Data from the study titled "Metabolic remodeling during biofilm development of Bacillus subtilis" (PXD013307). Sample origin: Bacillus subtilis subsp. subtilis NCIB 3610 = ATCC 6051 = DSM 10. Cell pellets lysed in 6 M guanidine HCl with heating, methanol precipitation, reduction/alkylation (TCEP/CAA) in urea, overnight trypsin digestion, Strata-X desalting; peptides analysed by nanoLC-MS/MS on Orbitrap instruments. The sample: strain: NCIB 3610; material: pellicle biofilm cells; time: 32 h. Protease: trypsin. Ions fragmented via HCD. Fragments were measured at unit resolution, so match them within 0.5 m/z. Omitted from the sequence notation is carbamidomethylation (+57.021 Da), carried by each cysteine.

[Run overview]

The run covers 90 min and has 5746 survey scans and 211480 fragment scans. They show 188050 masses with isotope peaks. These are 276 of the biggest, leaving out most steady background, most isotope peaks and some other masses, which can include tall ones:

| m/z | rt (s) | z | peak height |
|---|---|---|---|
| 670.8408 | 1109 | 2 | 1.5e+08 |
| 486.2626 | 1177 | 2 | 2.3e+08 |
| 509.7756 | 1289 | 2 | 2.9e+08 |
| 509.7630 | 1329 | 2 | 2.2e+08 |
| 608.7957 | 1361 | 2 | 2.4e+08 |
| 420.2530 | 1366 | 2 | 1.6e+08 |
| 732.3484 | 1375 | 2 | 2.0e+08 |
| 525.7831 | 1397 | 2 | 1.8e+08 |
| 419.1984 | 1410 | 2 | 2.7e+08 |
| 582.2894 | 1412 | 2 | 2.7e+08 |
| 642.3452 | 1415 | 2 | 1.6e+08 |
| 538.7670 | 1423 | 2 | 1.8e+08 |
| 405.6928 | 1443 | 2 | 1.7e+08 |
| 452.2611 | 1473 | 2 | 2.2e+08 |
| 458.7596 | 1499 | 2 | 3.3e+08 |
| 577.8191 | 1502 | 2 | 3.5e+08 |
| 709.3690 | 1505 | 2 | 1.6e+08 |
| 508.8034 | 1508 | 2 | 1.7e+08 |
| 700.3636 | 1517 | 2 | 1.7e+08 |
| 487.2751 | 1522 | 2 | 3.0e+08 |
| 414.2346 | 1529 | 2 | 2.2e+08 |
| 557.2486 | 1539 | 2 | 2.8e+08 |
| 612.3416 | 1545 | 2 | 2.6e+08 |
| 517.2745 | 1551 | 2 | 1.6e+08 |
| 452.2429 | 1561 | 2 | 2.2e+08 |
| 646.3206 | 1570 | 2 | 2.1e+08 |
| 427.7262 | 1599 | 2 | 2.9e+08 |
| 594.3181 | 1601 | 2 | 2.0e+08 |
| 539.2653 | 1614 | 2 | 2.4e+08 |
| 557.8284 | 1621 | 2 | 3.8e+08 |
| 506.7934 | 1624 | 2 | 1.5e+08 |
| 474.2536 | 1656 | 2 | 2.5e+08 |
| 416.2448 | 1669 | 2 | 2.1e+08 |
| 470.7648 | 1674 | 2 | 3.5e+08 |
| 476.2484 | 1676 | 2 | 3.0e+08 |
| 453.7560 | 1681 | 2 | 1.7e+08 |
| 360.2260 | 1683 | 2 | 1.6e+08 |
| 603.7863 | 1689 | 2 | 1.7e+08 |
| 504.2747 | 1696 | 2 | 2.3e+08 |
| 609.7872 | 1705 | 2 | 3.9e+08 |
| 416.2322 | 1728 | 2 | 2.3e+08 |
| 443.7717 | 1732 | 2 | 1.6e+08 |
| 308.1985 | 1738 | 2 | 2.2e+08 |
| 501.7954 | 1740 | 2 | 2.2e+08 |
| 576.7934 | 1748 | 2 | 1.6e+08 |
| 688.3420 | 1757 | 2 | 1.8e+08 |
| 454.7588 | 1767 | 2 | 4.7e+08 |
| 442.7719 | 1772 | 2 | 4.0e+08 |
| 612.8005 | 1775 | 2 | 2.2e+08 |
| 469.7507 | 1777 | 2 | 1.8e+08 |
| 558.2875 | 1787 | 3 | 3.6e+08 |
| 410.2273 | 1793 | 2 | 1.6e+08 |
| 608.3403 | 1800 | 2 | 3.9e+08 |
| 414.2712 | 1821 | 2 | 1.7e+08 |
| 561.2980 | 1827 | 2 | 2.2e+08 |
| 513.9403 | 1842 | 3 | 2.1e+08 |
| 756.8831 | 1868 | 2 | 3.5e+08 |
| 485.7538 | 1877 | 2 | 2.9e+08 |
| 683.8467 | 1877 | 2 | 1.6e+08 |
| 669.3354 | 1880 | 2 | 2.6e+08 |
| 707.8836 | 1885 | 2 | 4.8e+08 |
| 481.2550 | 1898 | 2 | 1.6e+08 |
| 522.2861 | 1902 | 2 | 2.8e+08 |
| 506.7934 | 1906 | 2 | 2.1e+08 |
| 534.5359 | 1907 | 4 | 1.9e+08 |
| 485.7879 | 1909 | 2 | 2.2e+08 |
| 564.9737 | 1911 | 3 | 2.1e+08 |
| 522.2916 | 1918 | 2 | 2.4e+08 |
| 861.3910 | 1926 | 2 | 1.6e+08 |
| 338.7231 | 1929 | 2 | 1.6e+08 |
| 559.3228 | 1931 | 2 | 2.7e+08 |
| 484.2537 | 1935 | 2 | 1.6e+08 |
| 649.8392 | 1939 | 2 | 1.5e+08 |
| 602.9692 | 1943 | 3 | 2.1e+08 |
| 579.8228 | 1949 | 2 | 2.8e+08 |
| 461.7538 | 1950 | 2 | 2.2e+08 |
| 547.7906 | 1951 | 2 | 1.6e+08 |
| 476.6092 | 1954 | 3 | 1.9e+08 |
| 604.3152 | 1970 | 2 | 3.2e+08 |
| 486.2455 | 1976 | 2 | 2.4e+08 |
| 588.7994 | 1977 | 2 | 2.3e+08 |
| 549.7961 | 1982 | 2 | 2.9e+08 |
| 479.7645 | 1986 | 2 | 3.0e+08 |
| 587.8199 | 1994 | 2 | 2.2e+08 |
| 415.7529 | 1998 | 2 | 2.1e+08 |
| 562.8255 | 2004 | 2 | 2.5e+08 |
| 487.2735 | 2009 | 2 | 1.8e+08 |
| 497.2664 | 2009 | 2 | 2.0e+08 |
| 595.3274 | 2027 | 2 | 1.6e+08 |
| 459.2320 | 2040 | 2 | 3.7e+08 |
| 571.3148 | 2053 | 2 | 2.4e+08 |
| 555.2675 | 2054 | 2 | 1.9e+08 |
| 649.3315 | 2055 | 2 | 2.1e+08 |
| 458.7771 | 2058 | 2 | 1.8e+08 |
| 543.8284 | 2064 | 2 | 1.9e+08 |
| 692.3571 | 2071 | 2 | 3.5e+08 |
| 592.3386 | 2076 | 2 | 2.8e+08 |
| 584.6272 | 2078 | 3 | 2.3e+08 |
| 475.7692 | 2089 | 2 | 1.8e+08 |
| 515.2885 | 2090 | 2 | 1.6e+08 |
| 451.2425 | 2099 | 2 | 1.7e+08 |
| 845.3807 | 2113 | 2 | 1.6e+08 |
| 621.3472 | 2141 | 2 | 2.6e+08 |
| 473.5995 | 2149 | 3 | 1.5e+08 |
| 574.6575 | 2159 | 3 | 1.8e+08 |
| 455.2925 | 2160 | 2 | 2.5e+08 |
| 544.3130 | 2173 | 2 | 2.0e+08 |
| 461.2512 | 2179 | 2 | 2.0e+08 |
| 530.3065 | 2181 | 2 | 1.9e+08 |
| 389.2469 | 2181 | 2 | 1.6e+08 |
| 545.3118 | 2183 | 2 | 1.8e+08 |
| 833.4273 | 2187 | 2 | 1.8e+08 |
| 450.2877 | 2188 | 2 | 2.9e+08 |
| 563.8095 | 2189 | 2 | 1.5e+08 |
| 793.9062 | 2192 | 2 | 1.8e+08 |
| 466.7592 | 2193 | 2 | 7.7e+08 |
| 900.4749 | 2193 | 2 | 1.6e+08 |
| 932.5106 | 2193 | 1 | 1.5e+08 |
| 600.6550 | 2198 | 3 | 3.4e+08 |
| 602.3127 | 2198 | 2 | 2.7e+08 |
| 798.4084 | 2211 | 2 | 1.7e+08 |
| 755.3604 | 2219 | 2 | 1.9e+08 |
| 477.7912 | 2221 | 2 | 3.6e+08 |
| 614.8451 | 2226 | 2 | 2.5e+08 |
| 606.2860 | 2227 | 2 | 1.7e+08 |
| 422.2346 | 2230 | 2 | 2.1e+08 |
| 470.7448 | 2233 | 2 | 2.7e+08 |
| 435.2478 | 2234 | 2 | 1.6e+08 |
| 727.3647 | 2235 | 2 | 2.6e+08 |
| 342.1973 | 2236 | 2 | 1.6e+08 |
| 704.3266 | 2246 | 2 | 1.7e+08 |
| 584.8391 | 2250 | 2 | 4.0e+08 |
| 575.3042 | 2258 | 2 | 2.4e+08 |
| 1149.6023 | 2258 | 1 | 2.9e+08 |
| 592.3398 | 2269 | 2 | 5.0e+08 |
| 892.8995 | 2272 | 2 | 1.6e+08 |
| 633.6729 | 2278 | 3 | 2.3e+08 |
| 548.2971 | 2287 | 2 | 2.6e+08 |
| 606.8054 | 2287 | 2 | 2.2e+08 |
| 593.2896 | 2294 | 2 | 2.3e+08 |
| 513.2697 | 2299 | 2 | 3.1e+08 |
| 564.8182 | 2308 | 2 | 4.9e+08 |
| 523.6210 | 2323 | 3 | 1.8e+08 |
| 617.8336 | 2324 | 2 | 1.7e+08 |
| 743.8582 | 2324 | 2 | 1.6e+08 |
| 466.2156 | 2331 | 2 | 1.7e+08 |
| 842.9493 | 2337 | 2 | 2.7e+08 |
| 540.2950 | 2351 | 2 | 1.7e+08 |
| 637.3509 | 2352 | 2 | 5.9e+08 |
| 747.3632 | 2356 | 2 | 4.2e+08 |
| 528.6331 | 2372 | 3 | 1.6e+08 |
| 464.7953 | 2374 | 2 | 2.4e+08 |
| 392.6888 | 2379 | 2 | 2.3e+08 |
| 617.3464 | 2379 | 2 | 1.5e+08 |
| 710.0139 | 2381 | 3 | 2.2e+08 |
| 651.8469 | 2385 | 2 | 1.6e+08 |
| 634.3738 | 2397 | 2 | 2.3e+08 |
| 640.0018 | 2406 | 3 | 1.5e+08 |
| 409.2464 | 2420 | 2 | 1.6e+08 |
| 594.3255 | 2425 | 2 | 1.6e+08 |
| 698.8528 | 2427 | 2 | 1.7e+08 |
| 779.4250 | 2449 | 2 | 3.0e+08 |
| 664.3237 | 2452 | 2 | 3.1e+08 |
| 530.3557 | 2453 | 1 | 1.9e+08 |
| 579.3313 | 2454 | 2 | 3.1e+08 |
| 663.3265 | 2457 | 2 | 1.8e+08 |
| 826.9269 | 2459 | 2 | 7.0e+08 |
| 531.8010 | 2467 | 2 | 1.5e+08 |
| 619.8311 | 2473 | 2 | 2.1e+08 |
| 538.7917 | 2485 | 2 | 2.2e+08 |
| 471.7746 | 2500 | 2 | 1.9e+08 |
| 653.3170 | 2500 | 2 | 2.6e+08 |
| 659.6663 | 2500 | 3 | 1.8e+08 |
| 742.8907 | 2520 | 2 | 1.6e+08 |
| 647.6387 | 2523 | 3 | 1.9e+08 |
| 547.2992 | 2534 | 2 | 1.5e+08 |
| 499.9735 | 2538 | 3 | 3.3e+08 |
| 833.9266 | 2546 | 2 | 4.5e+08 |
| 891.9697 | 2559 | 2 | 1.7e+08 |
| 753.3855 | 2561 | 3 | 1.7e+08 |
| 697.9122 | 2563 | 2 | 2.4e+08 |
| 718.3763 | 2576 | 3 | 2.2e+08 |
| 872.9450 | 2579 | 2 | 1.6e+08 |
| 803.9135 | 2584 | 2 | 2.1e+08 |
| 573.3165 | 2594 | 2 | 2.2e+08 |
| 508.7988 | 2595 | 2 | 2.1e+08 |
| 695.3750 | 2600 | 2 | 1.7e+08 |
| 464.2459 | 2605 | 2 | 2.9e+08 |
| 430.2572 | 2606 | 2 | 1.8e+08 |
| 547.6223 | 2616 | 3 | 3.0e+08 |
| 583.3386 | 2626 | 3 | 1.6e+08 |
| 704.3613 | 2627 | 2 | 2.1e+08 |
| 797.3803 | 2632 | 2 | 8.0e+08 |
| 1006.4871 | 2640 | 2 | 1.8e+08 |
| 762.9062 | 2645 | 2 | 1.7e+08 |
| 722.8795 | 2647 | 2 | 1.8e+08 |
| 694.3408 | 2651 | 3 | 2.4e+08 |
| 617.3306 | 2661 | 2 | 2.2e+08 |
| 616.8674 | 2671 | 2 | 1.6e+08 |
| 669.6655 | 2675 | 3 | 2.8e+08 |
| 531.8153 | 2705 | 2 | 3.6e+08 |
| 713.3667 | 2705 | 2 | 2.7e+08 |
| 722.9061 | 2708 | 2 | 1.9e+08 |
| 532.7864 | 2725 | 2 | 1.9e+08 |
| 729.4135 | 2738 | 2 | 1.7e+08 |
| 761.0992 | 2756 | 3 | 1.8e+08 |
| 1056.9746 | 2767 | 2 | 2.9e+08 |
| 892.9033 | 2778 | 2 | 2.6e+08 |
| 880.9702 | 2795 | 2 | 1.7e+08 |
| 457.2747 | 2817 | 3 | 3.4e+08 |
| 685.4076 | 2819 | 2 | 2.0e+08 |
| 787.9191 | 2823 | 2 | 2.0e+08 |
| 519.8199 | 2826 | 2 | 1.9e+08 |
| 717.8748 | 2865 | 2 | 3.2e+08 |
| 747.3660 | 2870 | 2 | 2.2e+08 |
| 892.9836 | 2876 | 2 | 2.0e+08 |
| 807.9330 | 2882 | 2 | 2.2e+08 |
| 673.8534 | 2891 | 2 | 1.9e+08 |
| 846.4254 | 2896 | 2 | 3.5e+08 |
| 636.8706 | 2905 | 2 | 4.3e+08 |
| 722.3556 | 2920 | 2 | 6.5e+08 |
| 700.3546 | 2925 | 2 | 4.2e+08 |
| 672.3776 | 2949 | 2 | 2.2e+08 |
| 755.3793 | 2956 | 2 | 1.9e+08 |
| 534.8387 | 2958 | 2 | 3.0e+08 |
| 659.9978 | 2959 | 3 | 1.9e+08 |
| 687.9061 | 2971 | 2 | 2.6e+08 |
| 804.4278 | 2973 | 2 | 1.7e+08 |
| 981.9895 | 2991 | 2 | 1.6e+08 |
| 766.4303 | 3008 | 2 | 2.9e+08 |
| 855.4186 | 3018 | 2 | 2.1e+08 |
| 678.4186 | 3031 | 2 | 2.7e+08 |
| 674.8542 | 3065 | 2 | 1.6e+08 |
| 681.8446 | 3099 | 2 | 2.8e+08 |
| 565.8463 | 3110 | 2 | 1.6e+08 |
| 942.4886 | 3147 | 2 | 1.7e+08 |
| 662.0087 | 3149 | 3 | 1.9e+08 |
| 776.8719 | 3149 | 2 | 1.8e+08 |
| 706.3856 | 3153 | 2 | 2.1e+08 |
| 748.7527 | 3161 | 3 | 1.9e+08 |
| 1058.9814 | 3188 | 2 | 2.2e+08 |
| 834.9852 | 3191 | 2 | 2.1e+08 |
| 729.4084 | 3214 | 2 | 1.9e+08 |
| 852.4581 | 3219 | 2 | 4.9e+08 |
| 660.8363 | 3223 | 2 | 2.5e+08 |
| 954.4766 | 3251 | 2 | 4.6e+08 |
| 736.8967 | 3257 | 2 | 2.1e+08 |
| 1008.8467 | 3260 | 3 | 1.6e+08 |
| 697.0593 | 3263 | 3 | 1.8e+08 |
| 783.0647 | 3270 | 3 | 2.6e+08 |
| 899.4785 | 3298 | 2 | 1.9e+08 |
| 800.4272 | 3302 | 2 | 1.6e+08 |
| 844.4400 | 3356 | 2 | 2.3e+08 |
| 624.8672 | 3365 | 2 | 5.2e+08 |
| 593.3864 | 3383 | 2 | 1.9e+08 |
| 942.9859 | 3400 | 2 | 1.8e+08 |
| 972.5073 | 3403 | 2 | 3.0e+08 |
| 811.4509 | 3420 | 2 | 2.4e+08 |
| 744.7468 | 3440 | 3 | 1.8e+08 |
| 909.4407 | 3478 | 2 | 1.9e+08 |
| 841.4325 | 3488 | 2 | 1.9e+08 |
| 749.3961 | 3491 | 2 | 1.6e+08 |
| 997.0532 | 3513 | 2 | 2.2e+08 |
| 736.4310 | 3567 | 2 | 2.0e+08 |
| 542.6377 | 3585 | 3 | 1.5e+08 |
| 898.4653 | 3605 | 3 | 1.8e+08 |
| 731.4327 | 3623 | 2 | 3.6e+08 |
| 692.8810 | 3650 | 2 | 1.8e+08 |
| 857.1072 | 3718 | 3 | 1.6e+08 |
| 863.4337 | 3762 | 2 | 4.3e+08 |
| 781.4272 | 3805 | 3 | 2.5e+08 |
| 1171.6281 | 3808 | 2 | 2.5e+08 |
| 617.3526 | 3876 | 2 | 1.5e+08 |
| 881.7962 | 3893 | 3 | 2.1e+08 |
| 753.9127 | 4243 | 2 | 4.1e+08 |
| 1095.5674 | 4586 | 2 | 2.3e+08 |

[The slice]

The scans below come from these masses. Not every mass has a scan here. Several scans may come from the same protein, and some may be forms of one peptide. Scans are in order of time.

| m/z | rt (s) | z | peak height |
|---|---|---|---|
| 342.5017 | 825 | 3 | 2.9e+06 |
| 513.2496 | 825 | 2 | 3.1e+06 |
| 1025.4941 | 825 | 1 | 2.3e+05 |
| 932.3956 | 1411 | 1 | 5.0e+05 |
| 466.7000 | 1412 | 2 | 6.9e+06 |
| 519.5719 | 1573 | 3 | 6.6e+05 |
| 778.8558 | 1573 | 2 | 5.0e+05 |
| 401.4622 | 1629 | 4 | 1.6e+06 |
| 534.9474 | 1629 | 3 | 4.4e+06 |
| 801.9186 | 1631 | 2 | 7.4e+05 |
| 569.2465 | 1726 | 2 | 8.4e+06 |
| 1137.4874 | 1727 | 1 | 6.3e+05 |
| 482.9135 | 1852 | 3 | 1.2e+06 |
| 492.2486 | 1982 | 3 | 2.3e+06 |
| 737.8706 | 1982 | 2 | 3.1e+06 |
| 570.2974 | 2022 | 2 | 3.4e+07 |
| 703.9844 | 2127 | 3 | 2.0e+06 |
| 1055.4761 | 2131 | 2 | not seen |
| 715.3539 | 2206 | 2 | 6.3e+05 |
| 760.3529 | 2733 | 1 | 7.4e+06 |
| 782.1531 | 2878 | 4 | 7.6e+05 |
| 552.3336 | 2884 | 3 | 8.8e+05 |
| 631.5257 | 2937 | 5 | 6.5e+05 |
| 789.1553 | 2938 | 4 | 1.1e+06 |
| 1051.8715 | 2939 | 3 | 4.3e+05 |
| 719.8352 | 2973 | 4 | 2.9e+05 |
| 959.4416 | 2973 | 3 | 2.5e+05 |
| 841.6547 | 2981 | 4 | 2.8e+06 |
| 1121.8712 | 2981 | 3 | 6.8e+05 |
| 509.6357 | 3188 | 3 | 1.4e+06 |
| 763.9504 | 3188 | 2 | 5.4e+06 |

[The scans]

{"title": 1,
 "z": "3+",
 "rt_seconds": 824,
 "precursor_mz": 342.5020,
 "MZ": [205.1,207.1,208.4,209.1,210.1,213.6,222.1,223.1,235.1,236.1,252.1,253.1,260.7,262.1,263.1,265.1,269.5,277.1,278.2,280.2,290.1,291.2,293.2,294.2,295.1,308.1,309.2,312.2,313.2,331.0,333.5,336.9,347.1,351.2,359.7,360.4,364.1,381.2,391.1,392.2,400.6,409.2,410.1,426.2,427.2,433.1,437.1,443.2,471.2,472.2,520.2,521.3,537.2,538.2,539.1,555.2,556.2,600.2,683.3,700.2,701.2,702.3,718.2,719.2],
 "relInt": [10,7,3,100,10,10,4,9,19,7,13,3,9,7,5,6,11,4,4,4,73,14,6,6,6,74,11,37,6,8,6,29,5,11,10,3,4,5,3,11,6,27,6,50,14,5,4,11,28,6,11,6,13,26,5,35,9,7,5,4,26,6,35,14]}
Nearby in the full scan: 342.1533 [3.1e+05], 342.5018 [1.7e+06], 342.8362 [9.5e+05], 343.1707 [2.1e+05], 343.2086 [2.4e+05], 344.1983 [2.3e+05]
Candidate: HAVYENHR
Assignment confidence: very high
From: Galactokinase (galK, P39574)
Annotated peaks:
312.2  y2
426.2  y3
213.6  y3^2
555.2  y4
718.2  y5
359.7  y5^2
209.1  b2
308.1  b3
471.2  b4
600.2  b5
295.1  y2-NH3
537.2  y4-H2O
538.2  y4-NH3
290.1  b3-H2O
409.2  y6^2 or y3-NH3
427.2  y3 isotope
472.2  b4 isotope
539.1  y4-NH3 isotope
556.2  y4 isotope
719.2  y5 isotope

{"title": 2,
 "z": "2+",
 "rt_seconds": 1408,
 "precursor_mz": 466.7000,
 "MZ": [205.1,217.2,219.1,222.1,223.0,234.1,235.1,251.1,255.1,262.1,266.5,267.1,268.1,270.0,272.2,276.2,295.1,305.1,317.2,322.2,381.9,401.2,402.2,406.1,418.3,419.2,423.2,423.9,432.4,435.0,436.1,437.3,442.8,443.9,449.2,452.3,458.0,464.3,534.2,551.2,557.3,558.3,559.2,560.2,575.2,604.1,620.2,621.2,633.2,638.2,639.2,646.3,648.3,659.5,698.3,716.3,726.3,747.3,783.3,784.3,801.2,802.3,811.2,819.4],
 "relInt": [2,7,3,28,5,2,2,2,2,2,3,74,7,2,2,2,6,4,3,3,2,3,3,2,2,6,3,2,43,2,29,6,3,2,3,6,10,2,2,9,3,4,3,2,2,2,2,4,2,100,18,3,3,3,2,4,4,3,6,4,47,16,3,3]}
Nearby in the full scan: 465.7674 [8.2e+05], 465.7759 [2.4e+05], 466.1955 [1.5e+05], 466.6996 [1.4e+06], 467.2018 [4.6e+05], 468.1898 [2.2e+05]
Candidate: MYSDNFR
Assignment confidence: very high
From: Galactokinase (galK, P39574)
Annotated peaks:
322.2  y2
436.1  y3
551.2  y4
638.2  y5
801.2  y6
295.1  b2
305.1  y2-NH3
419.2  y3-NH3
620.2  y5-H2O
621.2  y5-NH3
783.3  y6-H2O
267.1  a2
458.0  p-H2O^2
437.3  y3 isotope
639.2  y5 isotope
802.3  y6 isotope

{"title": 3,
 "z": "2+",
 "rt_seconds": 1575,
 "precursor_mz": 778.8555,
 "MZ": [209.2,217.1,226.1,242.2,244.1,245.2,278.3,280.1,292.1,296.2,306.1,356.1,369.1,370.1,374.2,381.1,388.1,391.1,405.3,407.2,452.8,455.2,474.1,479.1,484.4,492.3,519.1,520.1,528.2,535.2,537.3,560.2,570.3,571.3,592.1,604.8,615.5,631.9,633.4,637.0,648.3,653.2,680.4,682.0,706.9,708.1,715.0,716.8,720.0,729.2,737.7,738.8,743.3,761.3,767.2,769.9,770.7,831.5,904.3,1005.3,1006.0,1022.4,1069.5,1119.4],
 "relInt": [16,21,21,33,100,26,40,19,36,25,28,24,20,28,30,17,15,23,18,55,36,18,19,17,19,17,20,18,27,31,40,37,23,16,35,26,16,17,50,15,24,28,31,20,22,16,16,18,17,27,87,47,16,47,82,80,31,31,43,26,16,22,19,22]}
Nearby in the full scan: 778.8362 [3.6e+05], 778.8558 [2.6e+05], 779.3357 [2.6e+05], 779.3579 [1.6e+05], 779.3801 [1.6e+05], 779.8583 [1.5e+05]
Candidate: YQKEDDWANYPK
Assignment confidence: high
From: Galactokinase (galK, P39574)
Annotated peaks:
244.1  y2
407.2  y3
592.1  y5
633.4  y10^2
292.1  b2
226.1  y2-H2O
1119.4  y9-H2O
761.3  b6-H2O or y6-NH3
769.9  p-H2O^2

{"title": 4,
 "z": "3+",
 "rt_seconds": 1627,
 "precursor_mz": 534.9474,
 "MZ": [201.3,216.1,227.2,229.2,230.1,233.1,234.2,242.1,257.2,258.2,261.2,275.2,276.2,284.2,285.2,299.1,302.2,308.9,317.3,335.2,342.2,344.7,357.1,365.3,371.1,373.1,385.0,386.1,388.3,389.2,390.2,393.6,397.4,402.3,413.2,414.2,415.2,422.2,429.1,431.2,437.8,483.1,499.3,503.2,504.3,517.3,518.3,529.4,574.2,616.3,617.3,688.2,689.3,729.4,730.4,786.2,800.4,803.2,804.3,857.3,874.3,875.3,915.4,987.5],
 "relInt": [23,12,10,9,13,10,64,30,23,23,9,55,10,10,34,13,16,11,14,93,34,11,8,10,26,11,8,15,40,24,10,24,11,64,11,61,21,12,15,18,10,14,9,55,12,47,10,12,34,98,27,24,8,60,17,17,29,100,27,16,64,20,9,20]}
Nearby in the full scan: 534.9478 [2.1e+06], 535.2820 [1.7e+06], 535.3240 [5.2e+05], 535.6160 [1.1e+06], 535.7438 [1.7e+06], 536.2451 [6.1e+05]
Candidate: RQECNDALLDLKK
Assignment confidence: very high
From: Galactokinase (galK, P39574)
Annotated peaks:
275.2  y2
388.3  y3
503.2  y4
616.3  y5
365.3  y6^2
800.4  y7
915.4  y8
285.2  b2
414.2  b3
574.2  b4
688.2  b5
344.7  b5^2
803.2  b6
402.3  b6^2
874.3  b7
437.8  b7^2
386.1  a3
257.2  y2-H2O or a2
729.4  y6 or b12^2
415.2  b3 isotope
504.3  y4 isotope
617.3  y5 isotope
689.3  b5 isotope
804.3  b6 isotope
875.3  b7 isotope

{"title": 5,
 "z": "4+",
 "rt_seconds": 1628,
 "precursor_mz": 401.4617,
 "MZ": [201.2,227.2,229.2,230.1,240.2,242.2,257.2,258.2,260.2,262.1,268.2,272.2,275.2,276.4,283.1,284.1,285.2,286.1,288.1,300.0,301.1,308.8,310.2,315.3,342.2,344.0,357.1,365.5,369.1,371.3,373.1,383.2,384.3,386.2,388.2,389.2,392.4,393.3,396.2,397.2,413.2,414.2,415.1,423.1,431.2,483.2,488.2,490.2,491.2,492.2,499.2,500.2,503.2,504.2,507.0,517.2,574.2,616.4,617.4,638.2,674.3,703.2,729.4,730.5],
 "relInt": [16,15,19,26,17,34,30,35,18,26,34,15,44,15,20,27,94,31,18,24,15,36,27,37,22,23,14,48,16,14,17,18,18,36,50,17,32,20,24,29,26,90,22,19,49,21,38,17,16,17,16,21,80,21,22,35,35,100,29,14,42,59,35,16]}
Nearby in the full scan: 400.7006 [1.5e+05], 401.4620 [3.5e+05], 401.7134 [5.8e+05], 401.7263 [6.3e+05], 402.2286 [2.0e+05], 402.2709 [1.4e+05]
Same neutral mass as scan 4, at another charge and at about the same time. The peaks in common include that scan's b2, b3, b4, y2, y3, y4, y5 and y6^2.
Candidate: RQECNDALLDLKK
Assignment confidence: very high
From: Galactokinase (galK, P39574)
Annotated peaks:
275.2  y2
388.2  y3
503.2  y4
616.4  y5
308.8  y5^2
365.5  y6^2
285.2  b2
414.2  b3
574.2  b4
396.2  b3-H2O
386.2  a3
257.2  a2 or y2-H2O
389.2  y3 isotope
415.1  b3 isotope
504.2  y4 isotope
617.4  y5 isotope

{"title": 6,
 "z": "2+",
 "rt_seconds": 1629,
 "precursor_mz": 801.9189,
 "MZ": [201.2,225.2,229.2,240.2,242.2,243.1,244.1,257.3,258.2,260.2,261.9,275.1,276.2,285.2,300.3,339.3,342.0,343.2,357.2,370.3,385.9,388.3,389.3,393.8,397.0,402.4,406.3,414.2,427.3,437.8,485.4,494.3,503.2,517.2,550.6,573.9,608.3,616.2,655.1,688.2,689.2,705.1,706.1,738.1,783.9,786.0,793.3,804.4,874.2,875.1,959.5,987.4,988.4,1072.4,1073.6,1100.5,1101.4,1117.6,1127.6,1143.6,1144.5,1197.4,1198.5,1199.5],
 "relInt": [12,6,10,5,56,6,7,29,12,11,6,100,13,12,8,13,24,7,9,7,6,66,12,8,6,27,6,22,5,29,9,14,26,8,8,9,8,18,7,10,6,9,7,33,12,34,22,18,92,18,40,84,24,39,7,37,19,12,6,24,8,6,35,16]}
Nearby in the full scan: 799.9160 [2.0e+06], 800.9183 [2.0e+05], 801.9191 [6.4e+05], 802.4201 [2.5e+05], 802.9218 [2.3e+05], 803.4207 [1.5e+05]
The same neutral mass as scan 4, in a different charge state and at about the same time. Recurring here: that scan's b3, b5, b7, b7^2, y2, y3, y4 and y5.
Candidate: RQECNDALLDLKK
Assignment confidence: very high
From: Galactokinase (galK, P39574)
Annotated peaks:
275.1  y2
388.3  y3
503.2  y4
616.2  y5
285.2  b2
414.2  b3
688.2  b5
874.2  b7
437.8  b7^2
987.4  b8
494.3  b8^2
1100.5  b9
608.3  b10^2
370.3  y3-H2O
397.0  b3-NH3
1197.4  b10-H2O
1198.5  b10-NH3
389.3  y3 isotope
875.1  b7 isotope
988.4  b8 isotope
1101.4  b9 isotope
1199.5  b10-NH3 isotope

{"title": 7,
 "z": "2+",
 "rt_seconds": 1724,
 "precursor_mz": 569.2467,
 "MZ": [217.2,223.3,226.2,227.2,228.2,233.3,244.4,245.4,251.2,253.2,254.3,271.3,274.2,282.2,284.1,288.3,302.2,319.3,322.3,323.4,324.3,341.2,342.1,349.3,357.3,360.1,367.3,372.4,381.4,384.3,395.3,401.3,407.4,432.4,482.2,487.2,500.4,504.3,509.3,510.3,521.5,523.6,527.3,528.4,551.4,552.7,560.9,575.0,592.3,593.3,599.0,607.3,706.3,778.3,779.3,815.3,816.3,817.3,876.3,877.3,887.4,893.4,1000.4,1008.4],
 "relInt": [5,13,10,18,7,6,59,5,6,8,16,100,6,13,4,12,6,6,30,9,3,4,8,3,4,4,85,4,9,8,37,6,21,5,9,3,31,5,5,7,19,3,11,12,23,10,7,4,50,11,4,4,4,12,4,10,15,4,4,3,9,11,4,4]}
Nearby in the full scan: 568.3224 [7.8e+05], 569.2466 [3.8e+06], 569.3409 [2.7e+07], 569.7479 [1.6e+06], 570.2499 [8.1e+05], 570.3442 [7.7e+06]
Against scan 3, the neutral mass is about 419.22 Da lighter. Shared peaks include scan 3's y2, y3 and y5.
Candidate: EDDWANYPK
Assignment confidence: very high
From: Galactokinase (galK, P39574)
Annotated peaks:
244.4  y2
407.4  y3
521.5  y4
592.3  y5
778.3  y6
893.4  y7
1008.4  y8
360.1  b3
226.2  y2-H2O
504.3  y4-NH3
342.1  b3-H2O
528.4  b4-H2O
217.2  a2
227.2  b2-H2O or y2-NH3
593.3  y5 isotope
779.3  y6 isotope

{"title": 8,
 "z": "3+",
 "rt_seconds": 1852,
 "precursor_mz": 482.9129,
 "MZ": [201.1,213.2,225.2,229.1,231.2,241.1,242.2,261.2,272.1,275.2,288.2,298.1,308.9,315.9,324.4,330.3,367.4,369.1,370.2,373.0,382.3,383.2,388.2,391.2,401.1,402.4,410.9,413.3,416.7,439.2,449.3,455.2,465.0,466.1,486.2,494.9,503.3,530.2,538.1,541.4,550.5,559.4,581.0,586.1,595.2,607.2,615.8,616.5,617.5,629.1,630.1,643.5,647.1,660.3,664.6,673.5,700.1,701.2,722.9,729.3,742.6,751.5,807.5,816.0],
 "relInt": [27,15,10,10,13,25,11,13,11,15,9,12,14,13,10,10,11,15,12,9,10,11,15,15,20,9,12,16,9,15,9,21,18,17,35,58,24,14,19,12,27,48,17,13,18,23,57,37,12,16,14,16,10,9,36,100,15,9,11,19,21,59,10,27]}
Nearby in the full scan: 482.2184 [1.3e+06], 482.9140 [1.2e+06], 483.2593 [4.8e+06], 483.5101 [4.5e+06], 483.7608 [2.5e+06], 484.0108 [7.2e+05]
Relative to scan 5, the neutral mass is about 156.10 Da lighter. The peaks in common include scan 5's y2, y3, y4 and y5.
Candidate: QECNDALLDLKK
Assignment confidence: very high
From: Galactokinase (galK, P39574)
Annotated peaks:
275.2  y2
388.2  y3
503.3  y4
616.5  y5
729.3  y6
595.2  y10^2
647.1  b5
530.2  b9^2
241.1  b2-NH3
629.1  b5-H2O
401.1  y7^2 or b3-NH3
617.5  y5 isotope

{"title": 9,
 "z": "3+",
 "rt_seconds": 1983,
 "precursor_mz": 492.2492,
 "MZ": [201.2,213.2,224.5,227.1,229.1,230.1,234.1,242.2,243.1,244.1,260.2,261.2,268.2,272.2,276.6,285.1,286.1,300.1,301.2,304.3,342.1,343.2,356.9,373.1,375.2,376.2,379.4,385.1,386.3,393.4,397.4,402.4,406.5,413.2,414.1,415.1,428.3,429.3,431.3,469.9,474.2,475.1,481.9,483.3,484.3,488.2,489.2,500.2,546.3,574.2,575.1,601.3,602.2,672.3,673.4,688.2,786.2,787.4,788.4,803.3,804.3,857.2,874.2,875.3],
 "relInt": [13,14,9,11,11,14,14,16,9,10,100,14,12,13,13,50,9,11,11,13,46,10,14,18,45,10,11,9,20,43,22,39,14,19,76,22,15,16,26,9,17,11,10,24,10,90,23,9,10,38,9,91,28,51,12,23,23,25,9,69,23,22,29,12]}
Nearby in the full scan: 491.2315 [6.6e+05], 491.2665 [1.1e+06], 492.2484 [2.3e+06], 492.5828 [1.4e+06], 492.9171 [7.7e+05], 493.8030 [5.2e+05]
Relative to scan 5, this peptide measures about 128.09 Da lighter. Shared peaks include scan 5's b2, b3 and b4. Shifted by that mass: scan 5's y3 to 260.2 (y2 here), y4 to 375.2 (y3 here), y5 to 488.2 (y4 here).
Candidate: RQECNDALLDLK
Assignment confidence: very high
From: Galactokinase (galK, P39574)
Annotated peaks:
260.2  y2
375.2  y3
488.2  y4
601.3  y5
672.3  y6
787.4  y7
285.1  b2
414.1  b3
574.2  b4
688.2  b5
803.3  b6
402.4  b6^2
874.2  b7
376.2  y3 isotope
415.1  b3 isotope
489.2  y4 isotope
575.1  b4 isotope
602.2  y5 isotope
673.4  y6 isotope
788.4  y7 isotope
804.3  b6 isotope
875.3  b7 isotope

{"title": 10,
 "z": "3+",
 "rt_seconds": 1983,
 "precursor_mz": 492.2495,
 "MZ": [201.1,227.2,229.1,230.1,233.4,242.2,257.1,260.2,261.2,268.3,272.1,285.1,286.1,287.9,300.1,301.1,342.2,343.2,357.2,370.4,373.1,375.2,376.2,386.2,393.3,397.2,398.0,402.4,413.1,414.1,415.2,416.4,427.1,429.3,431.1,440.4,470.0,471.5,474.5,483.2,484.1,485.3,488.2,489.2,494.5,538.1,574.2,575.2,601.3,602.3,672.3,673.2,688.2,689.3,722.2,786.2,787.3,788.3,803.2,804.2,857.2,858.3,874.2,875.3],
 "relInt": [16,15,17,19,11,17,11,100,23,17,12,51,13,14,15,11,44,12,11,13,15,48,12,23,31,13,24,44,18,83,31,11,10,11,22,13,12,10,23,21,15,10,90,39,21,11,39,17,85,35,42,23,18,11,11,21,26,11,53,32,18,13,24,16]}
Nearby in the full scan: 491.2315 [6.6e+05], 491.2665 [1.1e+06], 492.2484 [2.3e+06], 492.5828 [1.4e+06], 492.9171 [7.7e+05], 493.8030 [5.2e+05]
Same precursor as scan 9 and at about the same time. Recurring here: that scan's b6, b6^2, b7, y2, y3, y4, y5 and y6.
Candidate: RQECNDALLDLK
Assignment confidence: very high
From: Galactokinase (galK, P39574)
Annotated peaks:
260.2  y2
375.2  y3
488.2  y4
601.3  y5
672.3  y6
285.1  b2
414.1  b3
574.2  b4
688.2  b5
803.2  b6
402.4  b6^2
874.2  b7
257.1  a2
376.2  y3 isotope
415.2  b3 isotope
489.2  y4 isotope
575.2  b4 isotope
602.3  y5 isotope
673.2  y6 isotope
804.2  b6 isotope
875.3  b7 isotope

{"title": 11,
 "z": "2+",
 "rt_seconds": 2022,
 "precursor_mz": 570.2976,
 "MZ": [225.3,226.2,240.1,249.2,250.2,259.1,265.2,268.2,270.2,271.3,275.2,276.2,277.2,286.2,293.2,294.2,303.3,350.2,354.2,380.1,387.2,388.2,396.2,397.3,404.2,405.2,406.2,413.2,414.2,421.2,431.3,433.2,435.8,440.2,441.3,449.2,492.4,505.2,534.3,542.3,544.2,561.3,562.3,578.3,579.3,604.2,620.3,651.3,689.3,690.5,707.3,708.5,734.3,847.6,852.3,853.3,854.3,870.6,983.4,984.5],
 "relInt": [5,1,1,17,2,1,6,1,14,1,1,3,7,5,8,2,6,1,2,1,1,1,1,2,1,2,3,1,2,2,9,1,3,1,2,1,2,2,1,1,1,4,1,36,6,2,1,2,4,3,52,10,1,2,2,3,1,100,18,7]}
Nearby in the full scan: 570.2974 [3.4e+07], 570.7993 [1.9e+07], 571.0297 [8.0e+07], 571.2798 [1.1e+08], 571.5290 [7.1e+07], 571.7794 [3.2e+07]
Candidate: GVIYEFQQR
Assignment confidence: very high
From: Galactokinase (galK, P39574)
Annotated peaks:
303.3  y2
431.3  y3
578.3  y4
707.3  y5
870.6  y6
435.8  y6^2
983.4  y7
270.2  b3
286.2  y2-NH3
414.2  y3-NH3
689.3  y5-H2O
853.3  y6-NH3
579.3  y4 isotope
708.5  y5 isotope
854.3  y6-NH3 isotope
984.5  y7 isotope

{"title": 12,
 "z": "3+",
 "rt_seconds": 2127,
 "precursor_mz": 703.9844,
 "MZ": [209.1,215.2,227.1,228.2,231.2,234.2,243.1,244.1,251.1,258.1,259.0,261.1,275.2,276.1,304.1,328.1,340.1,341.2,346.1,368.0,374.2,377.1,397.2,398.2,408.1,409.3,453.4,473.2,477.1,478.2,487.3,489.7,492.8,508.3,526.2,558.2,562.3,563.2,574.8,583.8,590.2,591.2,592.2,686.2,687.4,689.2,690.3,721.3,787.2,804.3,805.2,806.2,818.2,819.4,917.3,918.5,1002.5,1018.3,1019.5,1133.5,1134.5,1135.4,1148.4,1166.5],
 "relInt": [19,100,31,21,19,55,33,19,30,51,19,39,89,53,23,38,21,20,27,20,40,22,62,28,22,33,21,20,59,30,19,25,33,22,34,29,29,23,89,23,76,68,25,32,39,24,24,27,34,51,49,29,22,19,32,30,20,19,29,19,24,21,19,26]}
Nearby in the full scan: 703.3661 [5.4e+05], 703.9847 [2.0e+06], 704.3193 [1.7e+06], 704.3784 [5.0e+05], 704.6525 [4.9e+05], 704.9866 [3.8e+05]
Candidate: HHAMLLNCDTLDYEYSK
Assignment confidence: very high
From: Galactokinase (galK, P39574)
Annotated peaks:
234.2  y2
397.2  y3
526.2  y4
689.2  y5
804.3  y6
917.3  y7
1018.3  y8
1133.5  y9
275.2  b2
346.1  b3
477.1  b4
590.2  b5
409.3  b7^2
489.7  b8^2
508.3  y4-H2O
558.2  y9-H2O^2
328.1  b3-H2O
562.3  a5

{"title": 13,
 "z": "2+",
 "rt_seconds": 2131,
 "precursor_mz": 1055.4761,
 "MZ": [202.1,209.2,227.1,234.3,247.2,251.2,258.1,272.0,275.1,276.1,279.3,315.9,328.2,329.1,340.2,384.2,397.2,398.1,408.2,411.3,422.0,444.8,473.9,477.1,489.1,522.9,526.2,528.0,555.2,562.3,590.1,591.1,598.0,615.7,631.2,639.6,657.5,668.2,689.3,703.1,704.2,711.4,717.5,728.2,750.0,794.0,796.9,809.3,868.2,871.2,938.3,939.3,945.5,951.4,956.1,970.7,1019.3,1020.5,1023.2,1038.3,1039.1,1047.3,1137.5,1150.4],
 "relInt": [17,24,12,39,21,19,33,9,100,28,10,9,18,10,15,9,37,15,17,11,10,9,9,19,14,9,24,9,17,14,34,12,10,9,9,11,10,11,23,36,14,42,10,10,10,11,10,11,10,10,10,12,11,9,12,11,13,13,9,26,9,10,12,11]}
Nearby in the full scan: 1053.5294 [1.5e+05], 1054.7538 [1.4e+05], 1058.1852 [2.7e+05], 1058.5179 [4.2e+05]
The same neutral mass as scan 12, in a different charge state and at about the same time. The peaks in common include scan 12's b2, b4, b5, y2, y3, y4 and y5.
Candidate: HHAMLLNCDTLDYEYSK
Assignment confidence: very high
From: Galactokinase (galK, P39574)
Annotated peaks:
234.3  y2
397.2  y3
526.2  y4
689.3  y5
275.1  b2
477.1  b4
590.1  b5
703.1  b6
711.4  b12^2
328.2  b3-H2O
247.2  a2
562.3  a5
591.1  b5 isotope
704.2  b6 isotope

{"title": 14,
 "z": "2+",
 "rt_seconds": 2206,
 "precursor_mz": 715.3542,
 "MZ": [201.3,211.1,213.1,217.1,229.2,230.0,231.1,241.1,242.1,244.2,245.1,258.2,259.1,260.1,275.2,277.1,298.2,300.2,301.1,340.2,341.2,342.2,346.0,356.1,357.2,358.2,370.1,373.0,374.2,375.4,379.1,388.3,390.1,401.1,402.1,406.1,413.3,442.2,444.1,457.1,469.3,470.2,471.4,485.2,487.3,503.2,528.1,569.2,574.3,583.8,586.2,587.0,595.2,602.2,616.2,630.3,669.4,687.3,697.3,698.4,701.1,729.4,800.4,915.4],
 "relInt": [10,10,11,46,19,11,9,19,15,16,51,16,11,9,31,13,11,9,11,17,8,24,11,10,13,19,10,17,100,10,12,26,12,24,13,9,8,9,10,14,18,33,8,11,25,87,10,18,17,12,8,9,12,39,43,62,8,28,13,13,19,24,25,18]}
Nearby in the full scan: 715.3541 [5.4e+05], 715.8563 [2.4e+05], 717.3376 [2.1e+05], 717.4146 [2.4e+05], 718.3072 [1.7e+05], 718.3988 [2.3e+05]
Compared with scan 8, the neutral mass is about 17.02 Da lighter. Recurring here: that scan's y2, y3, y4, y5 and y6. Moved by the same mass: that scan's b5 to 630.3.
Candidate: (-17.03)-QECNDALLDLKK
Assignment confidence: very high
From: Galactokinase (galK, P39574)
Annotated peaks:
275.2  y2
388.3  y3
503.2  y4
616.2  y5
729.4  y6
800.4  y7
915.4  y8
241.1  b2
401.1  b3
630.3  b5
701.1  b6
373.0  a3

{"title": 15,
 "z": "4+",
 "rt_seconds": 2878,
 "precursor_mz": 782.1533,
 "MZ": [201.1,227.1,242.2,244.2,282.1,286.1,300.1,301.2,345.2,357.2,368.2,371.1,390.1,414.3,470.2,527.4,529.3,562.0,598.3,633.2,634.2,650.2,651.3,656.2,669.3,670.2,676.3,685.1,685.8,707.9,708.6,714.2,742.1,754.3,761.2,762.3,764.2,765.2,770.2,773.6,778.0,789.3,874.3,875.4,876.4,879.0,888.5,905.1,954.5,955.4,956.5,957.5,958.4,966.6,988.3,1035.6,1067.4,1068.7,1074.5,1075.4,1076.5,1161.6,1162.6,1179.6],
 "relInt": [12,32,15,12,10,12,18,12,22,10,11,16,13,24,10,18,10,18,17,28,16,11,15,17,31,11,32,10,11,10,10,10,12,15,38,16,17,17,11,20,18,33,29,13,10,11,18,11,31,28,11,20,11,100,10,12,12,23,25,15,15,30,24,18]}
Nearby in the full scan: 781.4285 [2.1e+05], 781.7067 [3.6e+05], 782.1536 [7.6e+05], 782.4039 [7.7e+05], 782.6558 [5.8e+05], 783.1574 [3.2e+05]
Candidate: KGLDIAALGDIKPSDFDAHSSLIQNETNR
Assignment confidence: very high
From: Galactokinase (galK, P39574)
Annotated peaks:
390.1  y3
633.2  y5
761.2  y6
874.3  y7
1074.5  y9
1161.6  y10
414.3  b4
527.4  b5
598.3  b6
669.3  b7
954.5  b10
879.0  b17^2
789.3  b23^3
282.1  b3-NH3
651.3  b7-H2O
670.2  b7 isotope
762.3  y6 isotope
875.4  y7 isotope
1075.4  y9 isotope
1162.6  y10 isotope

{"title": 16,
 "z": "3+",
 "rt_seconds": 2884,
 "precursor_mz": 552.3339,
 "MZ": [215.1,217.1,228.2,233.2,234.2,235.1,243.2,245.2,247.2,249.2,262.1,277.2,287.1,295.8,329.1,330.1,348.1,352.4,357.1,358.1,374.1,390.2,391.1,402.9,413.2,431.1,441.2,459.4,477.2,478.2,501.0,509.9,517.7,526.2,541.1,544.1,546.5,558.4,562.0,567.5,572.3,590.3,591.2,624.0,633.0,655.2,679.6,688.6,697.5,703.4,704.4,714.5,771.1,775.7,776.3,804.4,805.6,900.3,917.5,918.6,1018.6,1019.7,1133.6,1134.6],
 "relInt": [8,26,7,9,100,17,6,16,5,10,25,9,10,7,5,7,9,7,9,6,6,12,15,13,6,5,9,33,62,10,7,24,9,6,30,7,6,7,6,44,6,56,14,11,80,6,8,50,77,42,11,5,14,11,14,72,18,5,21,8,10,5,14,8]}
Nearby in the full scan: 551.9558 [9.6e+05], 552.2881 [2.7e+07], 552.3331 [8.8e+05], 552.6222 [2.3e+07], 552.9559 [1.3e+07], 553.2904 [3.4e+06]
Candidate: LNVSGLALVIANTNKK
Assignment confidence: high
From: Galactokinase (galK, P39574)
Annotated peaks:
501.0  y9^2
714.5  y14^2
228.2  b2
546.5  p-H2O^3

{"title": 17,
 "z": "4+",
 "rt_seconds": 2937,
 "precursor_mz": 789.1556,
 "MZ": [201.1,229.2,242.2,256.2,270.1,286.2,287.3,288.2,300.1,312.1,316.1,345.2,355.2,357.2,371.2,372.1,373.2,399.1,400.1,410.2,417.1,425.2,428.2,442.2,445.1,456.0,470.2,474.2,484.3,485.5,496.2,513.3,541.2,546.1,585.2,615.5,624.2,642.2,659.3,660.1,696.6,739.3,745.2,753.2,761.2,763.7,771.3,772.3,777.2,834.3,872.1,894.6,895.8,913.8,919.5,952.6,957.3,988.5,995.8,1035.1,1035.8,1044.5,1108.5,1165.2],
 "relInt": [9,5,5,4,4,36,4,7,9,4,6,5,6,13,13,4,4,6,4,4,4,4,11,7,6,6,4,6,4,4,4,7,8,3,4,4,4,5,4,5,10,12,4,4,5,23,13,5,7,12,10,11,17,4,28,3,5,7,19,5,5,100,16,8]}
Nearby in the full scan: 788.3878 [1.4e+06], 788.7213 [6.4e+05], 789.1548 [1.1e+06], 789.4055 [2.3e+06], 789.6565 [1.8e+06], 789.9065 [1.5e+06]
Candidate: GLDIAALGDIKPSDFDAHSSLIQNETNRR
Assignment confidence: very high
From: Galactokinase (galK, P39574)
Annotated peaks:
445.1  y3
763.7  y13^2
894.6  y15^2
995.8  y17^2
696.6  y18^3
1108.5  y19^2
739.3  y19^3
834.3  y22^3
872.1  y23^3
895.8  y24^3
286.2  b3
399.1  b4
470.2  b5
541.2  b6
428.2  y3-NH3
371.2  a4
919.5  b18^2 or y25^3

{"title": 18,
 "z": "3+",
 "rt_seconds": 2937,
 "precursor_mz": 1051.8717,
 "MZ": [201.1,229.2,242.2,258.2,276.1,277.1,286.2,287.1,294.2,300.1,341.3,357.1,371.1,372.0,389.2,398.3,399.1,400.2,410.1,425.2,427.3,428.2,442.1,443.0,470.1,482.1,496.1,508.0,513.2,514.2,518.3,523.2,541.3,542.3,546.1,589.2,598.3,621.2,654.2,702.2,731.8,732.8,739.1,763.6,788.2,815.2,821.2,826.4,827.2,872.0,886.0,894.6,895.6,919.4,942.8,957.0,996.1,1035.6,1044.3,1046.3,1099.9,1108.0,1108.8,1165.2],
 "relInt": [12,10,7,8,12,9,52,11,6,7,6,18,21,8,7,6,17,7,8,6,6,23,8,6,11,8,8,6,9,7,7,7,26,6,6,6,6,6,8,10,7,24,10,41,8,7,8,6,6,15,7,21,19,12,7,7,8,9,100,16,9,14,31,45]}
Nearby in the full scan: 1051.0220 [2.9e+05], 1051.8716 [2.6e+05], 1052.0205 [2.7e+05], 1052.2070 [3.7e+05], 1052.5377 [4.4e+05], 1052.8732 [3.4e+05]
The same neutral mass as scan 17, in a different charge state and at about the same time. Shared peaks include scan 17's b4, b5, b6, y13^2, y15^2, y19^2, y19^3 and y23^3.
Candidate: GLDIAALGDIKPSDFDAHSSLIQNETNRR
Assignment confidence: high
From: Galactokinase (galK, P39574)
Annotated peaks:
546.1  y4
763.6  y13^2
894.6  y15^2
1044.3  y18^2
1108.0  y19^2
739.1  y19^3
872.0  y23^3
286.2  b3
399.1  b4
470.1  b5
541.3  b6
654.2  b7
826.4  b9
427.3  y3-H2O
428.2  y3-NH3
523.2  b6-H2O
258.2  a3
371.1  a4
513.2  a6
821.2  y14^2 or b24-H2O^3
919.4  y25^3 or b18^2
542.3  b6 isotope

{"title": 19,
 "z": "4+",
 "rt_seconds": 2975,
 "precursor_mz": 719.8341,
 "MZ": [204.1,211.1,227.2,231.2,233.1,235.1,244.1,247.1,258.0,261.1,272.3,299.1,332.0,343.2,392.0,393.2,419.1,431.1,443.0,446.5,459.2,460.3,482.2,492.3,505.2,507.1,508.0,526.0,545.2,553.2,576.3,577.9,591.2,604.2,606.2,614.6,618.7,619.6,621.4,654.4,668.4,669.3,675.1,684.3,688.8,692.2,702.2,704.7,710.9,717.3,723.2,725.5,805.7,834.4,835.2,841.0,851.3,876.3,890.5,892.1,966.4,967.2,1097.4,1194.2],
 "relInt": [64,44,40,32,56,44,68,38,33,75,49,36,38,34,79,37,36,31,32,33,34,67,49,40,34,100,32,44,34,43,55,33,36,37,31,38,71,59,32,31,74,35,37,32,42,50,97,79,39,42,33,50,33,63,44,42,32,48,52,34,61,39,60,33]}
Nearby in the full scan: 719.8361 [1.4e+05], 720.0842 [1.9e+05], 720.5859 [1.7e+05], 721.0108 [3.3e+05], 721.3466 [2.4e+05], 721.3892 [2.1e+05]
Candidate: MAQHAENHFIGVNCGIMDQFAIGMGK
Assignment confidence: very high
From: Galactokinase (galK, P39574)
Annotated peaks:
204.1  y2
392.0  y4
505.2  y5
576.3  y6
723.2  y7
851.3  y8
966.4  y9
1097.4  y10
460.3  b8^2
725.5  b13^2
890.5  b16^2
668.4  b12^2 or b6
967.2  y9 isotope

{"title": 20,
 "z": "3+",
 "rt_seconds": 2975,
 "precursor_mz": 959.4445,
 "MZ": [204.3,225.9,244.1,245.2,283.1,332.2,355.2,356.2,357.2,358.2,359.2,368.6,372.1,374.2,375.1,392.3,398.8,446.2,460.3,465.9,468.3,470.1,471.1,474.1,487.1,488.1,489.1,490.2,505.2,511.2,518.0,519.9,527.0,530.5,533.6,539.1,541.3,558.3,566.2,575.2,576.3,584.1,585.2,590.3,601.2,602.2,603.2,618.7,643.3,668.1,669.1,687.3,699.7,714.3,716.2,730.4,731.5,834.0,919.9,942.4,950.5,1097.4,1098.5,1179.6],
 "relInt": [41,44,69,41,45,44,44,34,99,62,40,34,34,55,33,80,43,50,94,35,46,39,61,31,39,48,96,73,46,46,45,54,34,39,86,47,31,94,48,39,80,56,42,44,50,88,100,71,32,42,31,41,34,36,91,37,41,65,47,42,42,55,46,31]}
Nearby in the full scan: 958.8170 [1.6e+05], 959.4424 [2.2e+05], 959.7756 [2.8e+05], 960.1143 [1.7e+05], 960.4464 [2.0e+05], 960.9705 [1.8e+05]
Same neutral mass as scan 19, in a different charge state and at about the same time. The peaks in common include scan 19's b8^2, y2, y4, y5, y6 and y10.
Candidate: MAQHAENHFIGVNCGIMDQFAIGMGK
Assignment confidence: very high
From: Galactokinase (galK, P39574)
Annotated peaks:
204.3  y2
392.3  y4
505.2  y5
576.3  y6
1097.4  y10
714.3  y13^2
468.3  b4
539.1  b5
460.3  b8^2
1179.6  b10
834.0  b15^2
1098.5  y10 isotope

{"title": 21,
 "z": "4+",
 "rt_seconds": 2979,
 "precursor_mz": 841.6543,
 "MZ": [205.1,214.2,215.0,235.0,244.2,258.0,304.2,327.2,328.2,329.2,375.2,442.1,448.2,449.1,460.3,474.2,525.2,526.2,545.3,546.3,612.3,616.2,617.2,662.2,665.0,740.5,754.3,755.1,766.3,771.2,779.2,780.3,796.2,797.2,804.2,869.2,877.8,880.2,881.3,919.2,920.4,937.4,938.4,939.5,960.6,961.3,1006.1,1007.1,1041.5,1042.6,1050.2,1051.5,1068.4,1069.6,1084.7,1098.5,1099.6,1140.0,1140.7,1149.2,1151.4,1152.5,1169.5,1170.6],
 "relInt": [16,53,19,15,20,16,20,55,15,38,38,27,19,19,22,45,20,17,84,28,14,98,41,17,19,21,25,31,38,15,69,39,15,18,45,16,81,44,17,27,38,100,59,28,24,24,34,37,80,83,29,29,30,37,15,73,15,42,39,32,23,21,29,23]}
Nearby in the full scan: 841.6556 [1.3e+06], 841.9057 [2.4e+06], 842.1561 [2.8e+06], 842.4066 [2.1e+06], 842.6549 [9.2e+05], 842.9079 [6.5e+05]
Candidate: VNLIGEHTDYNGGHVFPCALTMGTYAAVAER
Assignment confidence: very high
From: Galactokinase (galK, P39574)
Annotated peaks:
304.2  y2
375.2  y3
474.2  y4
545.3  y5
616.2  y6
779.2  y7
880.2  y8
937.4  y9
1068.4  y10
1169.5  y11
214.2  b2
327.2  b3
754.3  b14^2
804.2  b15^2
877.8  b16^2
1006.1  b18^2
1041.5  b19^2
766.3  b21^3
1151.4  y11-H2O
961.3  b9-H2O
546.3  y5 isotope
617.2  y6 isotope
780.3  y7 isotope
881.3  y8 isotope
938.4  y9 isotope
1170.6  y11 isotope

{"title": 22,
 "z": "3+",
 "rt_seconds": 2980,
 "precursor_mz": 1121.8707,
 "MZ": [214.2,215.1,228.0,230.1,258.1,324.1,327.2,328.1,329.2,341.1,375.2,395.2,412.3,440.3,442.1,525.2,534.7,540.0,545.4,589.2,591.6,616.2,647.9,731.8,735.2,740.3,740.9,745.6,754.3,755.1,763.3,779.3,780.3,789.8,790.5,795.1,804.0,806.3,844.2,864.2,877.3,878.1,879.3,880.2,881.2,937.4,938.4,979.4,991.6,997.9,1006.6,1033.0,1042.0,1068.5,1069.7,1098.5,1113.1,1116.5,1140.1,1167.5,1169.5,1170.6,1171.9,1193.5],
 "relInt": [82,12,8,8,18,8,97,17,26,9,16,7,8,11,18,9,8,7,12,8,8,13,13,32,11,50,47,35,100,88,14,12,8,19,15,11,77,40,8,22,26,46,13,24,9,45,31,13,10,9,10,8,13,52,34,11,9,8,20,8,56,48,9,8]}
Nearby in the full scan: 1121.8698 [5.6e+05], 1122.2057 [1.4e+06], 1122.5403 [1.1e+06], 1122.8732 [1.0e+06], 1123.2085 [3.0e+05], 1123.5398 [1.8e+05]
Same neutral mass as scan 21, in a different charge state and at about the same time. Shared peaks include scan 21's b16^2, y3, y5, y6, y7, y9, y10 and y11.
Candidate: VNLIGEHTDYNGGHVFPCALTMGTYAAVAER
Assignment confidence: very high
From: Galactokinase (galK, P39574)
Annotated peaks:
375.2  y3
545.4  y5
616.2  y6
779.3  y7
937.4  y9
1068.5  y10
534.7  y10^2
1169.5  y11
806.3  y15^2
879.3  y16^2
1193.5  y22^2
214.2  b2
327.2  b3
440.3  b4
763.3  b7
979.4  b9
754.3  b14^2
804.0  b15^2
877.3  b16^2
1098.5  b20^2
412.3  a4
938.4  y9 isotope
1170.6  y11 isotope

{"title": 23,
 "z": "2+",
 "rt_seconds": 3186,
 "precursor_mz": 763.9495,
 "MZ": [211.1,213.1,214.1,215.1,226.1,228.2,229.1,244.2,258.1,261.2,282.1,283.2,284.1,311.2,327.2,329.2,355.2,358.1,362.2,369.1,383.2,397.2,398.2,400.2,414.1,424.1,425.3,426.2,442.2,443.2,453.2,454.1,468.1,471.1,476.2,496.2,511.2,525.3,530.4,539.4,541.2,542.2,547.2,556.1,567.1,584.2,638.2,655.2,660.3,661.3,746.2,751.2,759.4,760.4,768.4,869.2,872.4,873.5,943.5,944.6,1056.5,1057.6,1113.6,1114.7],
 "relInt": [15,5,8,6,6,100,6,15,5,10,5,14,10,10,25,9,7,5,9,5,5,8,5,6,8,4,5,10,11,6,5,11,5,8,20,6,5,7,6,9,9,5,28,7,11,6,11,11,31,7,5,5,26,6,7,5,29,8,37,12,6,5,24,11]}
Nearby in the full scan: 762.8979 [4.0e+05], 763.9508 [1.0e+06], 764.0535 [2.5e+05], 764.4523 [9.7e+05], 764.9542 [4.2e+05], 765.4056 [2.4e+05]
Candidate: LNVSGLALVIANTNK
Assignment confidence: very high
From: Galactokinase (galK, P39574)
Annotated peaks:
261.2  y2
362.2  y3
476.2  y4
547.2  y5
660.3  y6
759.4  y7
872.4  y8
943.5  y9
1113.6  y11
228.2  b2
327.2  b3
414.1  b4
471.1  b5
584.2  b6
655.2  b7
768.4  b8
211.1  b2-NH3
397.2  b4-NH3
453.2  b5-H2O
454.1  b5-NH3
567.1  b6-NH3
661.3  y6 isotope
760.4  y7 isotope
873.5  y8 isotope
944.6  y9 isotope
1114.7  y11 isotope

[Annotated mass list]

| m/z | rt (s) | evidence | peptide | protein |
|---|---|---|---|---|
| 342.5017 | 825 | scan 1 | HAVYENHR | galK |
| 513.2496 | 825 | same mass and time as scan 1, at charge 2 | HAVYENHR | galK |
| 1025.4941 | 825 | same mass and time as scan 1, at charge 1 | HAVYENHR | galK |
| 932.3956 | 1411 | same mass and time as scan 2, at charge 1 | MYSDNFR | galK |
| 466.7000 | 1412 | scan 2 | MYSDNFR | galK |
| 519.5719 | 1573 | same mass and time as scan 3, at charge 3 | YQKEDDWANYPK | galK |
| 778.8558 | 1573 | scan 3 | YQKEDDWANYPK | galK |
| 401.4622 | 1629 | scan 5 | RQECNDALLDLKK | galK |
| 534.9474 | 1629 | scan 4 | RQECNDALLDLKK | galK |
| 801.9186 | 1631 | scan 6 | RQECNDALLDLKK | galK |
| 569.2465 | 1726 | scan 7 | EDDWANYPK | galK |
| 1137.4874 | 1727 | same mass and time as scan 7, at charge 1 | EDDWANYPK | galK |
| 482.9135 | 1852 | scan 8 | QECNDALLDLKK | galK |
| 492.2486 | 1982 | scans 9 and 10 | RQECNDALLDLK | galK |
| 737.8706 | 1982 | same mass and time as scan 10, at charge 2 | RQECNDALLDLK | galK |
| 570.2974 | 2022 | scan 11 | GVIYEFQQR | galK |
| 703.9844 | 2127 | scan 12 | HHAMLLNCDTLDYEYSK | galK |
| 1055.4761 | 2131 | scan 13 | HHAMLLNCDTLDYEYSK | galK |
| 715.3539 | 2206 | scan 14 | (-17.03)-QECNDALLDLKK | galK |
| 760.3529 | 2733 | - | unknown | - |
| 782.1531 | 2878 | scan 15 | KGLDIAALGDIKPSDFDAHSSLIQNETNR | galK |
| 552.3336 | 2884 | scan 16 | LNVSGLALVIANTNKK | galK |
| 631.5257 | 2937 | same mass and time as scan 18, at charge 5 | GLDIAALGDIKPSDFDAHSSLIQNETNRR | galK |
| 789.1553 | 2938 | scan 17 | GLDIAALGDIKPSDFDAHSSLIQNETNRR | galK |
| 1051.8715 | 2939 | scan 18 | GLDIAALGDIKPSDFDAHSSLIQNETNRR | galK |
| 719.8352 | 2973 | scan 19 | MAQHAENHFIGVNCGIMDQFAIGMGK | galK |
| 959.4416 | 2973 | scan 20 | MAQHAENHFIGVNCGIMDQFAIGMGK | galK |
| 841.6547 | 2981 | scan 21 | VNLIGEHTDYNGGHVFPCALTMGTYAAVAER | galK |
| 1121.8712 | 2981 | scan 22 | VNLIGEHTDYNGGHVFPCALTMGTYAAVAER | galK |
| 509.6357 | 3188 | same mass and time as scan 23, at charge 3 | LNVSGLALVIANTNK | galK |
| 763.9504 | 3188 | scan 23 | LNVSGLALVIANTNK | galK |

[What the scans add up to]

- Scans 1, 2, 3, 4, 5, 6, 7, 8, 9, 10, 11, 12, 13, 14, 15, 16, 17, 18, 19, 20, 21, 22 and 23: 15 peptides of Galactokinase (galK, P39574). These scans cover residues 28-58, 65-71, 85-105, 157-182, 184-216, 228-269 and 273-280 of its 390 residues.